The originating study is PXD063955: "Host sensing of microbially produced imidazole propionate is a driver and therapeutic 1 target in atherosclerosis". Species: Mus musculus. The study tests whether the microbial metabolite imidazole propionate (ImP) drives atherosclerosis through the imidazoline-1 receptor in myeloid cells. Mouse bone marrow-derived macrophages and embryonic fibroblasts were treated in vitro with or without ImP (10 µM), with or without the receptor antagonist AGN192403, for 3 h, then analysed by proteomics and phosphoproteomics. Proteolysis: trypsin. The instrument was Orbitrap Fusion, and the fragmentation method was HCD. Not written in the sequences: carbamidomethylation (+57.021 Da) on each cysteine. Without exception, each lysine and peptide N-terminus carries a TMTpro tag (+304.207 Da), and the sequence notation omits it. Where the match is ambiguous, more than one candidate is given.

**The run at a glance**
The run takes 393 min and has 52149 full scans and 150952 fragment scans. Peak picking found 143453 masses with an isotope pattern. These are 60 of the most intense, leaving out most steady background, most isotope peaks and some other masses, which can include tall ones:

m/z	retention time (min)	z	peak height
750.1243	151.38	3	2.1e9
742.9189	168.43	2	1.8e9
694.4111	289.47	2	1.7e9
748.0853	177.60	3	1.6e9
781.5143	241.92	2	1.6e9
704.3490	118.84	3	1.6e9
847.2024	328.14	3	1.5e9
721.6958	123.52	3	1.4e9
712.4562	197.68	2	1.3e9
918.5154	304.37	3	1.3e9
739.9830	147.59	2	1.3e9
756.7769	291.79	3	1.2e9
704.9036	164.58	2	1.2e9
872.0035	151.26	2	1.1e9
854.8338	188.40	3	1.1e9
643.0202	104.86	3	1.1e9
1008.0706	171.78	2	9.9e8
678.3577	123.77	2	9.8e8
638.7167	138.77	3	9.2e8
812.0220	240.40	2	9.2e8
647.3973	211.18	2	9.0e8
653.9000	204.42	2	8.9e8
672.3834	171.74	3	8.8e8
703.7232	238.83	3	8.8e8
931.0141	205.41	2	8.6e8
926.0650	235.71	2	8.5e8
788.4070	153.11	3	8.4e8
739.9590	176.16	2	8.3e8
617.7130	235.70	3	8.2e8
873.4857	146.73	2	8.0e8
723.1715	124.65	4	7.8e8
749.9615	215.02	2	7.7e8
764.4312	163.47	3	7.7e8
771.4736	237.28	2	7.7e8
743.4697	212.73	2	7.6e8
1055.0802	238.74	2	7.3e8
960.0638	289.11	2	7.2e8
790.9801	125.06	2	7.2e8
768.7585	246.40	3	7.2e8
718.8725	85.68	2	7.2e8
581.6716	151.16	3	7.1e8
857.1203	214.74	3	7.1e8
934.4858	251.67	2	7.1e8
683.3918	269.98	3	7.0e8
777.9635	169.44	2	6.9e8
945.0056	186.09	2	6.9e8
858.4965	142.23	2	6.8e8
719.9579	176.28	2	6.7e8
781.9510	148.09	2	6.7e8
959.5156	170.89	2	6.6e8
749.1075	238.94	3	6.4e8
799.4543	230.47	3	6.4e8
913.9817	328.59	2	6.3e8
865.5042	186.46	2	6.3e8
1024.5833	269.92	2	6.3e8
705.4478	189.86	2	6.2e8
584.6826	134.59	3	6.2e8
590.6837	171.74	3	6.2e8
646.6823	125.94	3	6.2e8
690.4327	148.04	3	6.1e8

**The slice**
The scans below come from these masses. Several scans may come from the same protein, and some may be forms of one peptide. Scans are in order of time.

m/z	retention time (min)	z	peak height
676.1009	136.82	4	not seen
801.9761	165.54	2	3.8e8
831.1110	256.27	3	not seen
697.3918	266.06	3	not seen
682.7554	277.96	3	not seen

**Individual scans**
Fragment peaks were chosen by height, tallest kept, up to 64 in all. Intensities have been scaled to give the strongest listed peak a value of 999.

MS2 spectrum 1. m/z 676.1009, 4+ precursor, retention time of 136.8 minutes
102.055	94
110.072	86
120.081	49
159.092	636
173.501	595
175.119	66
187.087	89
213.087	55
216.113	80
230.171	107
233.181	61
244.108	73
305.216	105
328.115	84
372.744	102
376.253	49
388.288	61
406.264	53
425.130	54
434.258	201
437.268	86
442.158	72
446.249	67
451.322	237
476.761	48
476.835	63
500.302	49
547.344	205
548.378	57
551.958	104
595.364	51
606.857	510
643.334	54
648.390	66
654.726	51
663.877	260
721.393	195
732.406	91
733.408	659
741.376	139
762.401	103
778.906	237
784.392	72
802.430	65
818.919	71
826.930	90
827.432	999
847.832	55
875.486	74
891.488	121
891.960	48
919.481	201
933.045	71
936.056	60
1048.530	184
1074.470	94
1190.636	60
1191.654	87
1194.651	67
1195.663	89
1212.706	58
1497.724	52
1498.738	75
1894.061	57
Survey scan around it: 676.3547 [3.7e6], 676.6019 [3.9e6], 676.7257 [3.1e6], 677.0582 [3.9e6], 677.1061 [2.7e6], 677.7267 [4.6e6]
Proposed sequence: ELEGWEPDDNPIEEHRK (near certain)
From: Baculoviral IAP repeat-containing protein 5 (Birc5, O70201)
Fragment matches: 102.055 = imm E, 110.072 = imm H, 159.092 = imm W, 213.087 = int PD, 216.113 = int GW-CO, 244.108 = int GW, 305.216 = tag ion, 328.115 = int PDD, 372.744 = y3^2+, 406.264 = a1, 434.258 = b1, 437.268 = y4^2+, 442.158 = int PDDN, 451.322 = y1, 547.344 = b2, 551.958 = y11^3+, 606.857 = y7^2+, 648.390 = a3, 663.877 = y8^2+, 721.393 = y9^2+, 733.408 = b4, 778.906 = y10^2+, 818.919 = y11-NH3^2+, 827.432 = y11^2+, 891.488 = a5, 891.960 = y12^2+, 919.481 = b5, 1048.530 = b6, 1212.706 = y7

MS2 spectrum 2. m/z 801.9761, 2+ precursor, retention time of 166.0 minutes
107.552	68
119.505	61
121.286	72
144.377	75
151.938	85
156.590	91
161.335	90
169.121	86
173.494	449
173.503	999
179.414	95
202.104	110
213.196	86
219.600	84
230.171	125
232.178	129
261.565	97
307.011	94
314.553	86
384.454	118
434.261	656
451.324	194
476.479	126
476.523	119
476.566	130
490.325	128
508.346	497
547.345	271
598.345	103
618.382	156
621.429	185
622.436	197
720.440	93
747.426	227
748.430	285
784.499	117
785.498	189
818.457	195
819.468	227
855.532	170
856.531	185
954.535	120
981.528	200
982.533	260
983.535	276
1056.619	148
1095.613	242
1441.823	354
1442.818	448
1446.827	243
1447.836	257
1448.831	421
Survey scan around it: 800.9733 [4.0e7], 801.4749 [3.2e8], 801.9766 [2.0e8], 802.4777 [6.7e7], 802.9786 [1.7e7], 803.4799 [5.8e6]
Proposed sequence: EIAEAYLGK picked at isotope +1 (very likely)
From: Heat shock cognate 71 kDa protein (Hspa8, P63017)
Fragment matches: 434.261 = b1, 451.324 = y1, 508.346 = y2, 547.345 = b2, 618.382 = b3, 621.429 = y3, 622.436 = y3 13C, 747.426 = b4, 748.430 = b4 13C, 784.499 = y4, 785.498 = y4 13C, 818.457 = b5, 819.468 = b5 13C, 855.532 = y5, 856.531 = y5 13C, 981.528 = b6, 982.533 = b6 13C, 983.535 = b6 13C2

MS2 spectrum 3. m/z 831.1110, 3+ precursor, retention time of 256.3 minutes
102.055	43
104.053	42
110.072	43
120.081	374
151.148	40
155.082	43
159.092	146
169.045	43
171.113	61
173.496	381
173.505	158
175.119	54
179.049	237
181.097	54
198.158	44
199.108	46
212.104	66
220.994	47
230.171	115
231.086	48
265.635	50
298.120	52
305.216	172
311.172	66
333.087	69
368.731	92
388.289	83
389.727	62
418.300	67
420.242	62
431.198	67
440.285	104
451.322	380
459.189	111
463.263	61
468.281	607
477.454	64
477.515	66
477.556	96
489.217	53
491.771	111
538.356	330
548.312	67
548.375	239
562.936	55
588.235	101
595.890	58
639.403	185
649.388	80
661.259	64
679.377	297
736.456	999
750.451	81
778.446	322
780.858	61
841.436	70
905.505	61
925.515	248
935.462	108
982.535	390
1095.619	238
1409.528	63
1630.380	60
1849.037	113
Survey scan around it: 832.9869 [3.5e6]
Proposed sequence: YPNVFGIGDCTNLPTSK (near certain)
From: Sulfide:quinone oxidoreductase, mitochondrial (Sqor, Q9R112)
Fragment matches: 120.081 = imm F, 171.113 = int GI, 181.097 = int PT-H2O, 199.108 = int PT, 212.104 = int PN, 305.216 = tag ion, 311.172 = int PNV, 333.087 = int GDC, 368.731 = y4^2+, 440.285 = a1, 451.322 = y1, 468.281 = b1, 489.217 = int CTNL, 538.356 = y2, 639.403 = y3, 679.377 = b3, 736.456 = y4, 750.451 = a4, 778.446 = b4, 925.515 = b5, 982.535 = b6, 1095.619 = b7

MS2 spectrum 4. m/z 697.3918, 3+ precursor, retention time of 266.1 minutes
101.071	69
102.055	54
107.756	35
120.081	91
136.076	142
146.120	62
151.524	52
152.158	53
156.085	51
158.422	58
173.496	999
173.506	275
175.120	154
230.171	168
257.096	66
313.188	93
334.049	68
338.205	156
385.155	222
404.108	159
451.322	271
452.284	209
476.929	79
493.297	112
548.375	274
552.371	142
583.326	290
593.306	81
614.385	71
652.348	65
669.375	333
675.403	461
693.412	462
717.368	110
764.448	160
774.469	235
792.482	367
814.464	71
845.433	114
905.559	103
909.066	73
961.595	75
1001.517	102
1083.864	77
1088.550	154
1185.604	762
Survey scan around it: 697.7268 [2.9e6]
Proposed sequence: STLSVIPSGVQWIQDR (near certain)
From: Sulfide:quinone oxidoreductase, mitochondrial (Sqor, Q9R112)
Fragment matches: 101.071 = imm Q, 175.120 = y1, 493.297 = b2, 593.306 = y10^2+, 675.403 = b4-H2O, 693.412 = b4, 717.368 = y5, 774.469 = b5-H2O, 792.482 = b5, 845.433 = y6, 905.559 = b6, 1001.517 = y8, 1088.550 = y9, 1185.604 = y10

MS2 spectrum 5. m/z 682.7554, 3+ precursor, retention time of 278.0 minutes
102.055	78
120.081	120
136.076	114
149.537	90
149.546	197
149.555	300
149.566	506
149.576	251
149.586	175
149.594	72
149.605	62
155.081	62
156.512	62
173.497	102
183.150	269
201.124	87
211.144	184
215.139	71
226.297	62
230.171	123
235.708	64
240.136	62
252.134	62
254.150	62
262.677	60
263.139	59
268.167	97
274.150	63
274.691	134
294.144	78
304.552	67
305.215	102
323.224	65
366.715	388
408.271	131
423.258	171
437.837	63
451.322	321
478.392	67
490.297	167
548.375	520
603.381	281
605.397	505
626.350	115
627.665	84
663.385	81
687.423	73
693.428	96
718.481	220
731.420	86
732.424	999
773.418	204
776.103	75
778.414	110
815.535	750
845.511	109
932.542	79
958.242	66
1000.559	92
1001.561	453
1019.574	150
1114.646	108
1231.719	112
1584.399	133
Proposed sequence: GQLEISSLVPLGPK (near certain)
From: Rho guanine nucleotide exchange factor 10-like protein (Arhgef10l, A2AWP8)
Fragment matches: 102.055 = imm E, 155.081 = int GP, 183.150 = int PL-CO, 201.124 = int IS, 211.144 = int PL, 268.167 = int PLG, 274.691 = y2^2+, 305.215 = tag ion, 408.271 = y5^2+, 451.322 = y1, 490.297 = b2, 548.375 = y2, 603.381 = b3, 605.397 = y3, 718.481 = y4, 732.424 = b4, 815.535 = y5, 845.511 = b5, 932.542 = b6, 1001.561 = b7-H2O, 1019.574 = b7, 1114.646 = b8-H2O, 1231.719 = b9

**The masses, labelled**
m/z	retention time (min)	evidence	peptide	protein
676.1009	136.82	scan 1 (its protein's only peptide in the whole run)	ELEGWEPDDNPIEEHRK	Birc5 (rests on one peptide)
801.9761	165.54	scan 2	EIAEAYLGK picked at isotope +1	Hspa8
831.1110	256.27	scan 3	YPNVFGIGDCTNLPTSK	Sqor
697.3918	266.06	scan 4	STLSVIPSGVQWIQDR	Sqor
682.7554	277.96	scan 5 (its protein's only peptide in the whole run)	GQLEISSLVPLGPK	Arhgef10l (rests on one peptide)

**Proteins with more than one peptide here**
- Scans 3 and 4: 2 peptides of Sulfide:quinone oxidoreductase, mitochondrial (Sqor, Q9R112). These scans cover residues 102-117 and 328-344 of its 450 residues.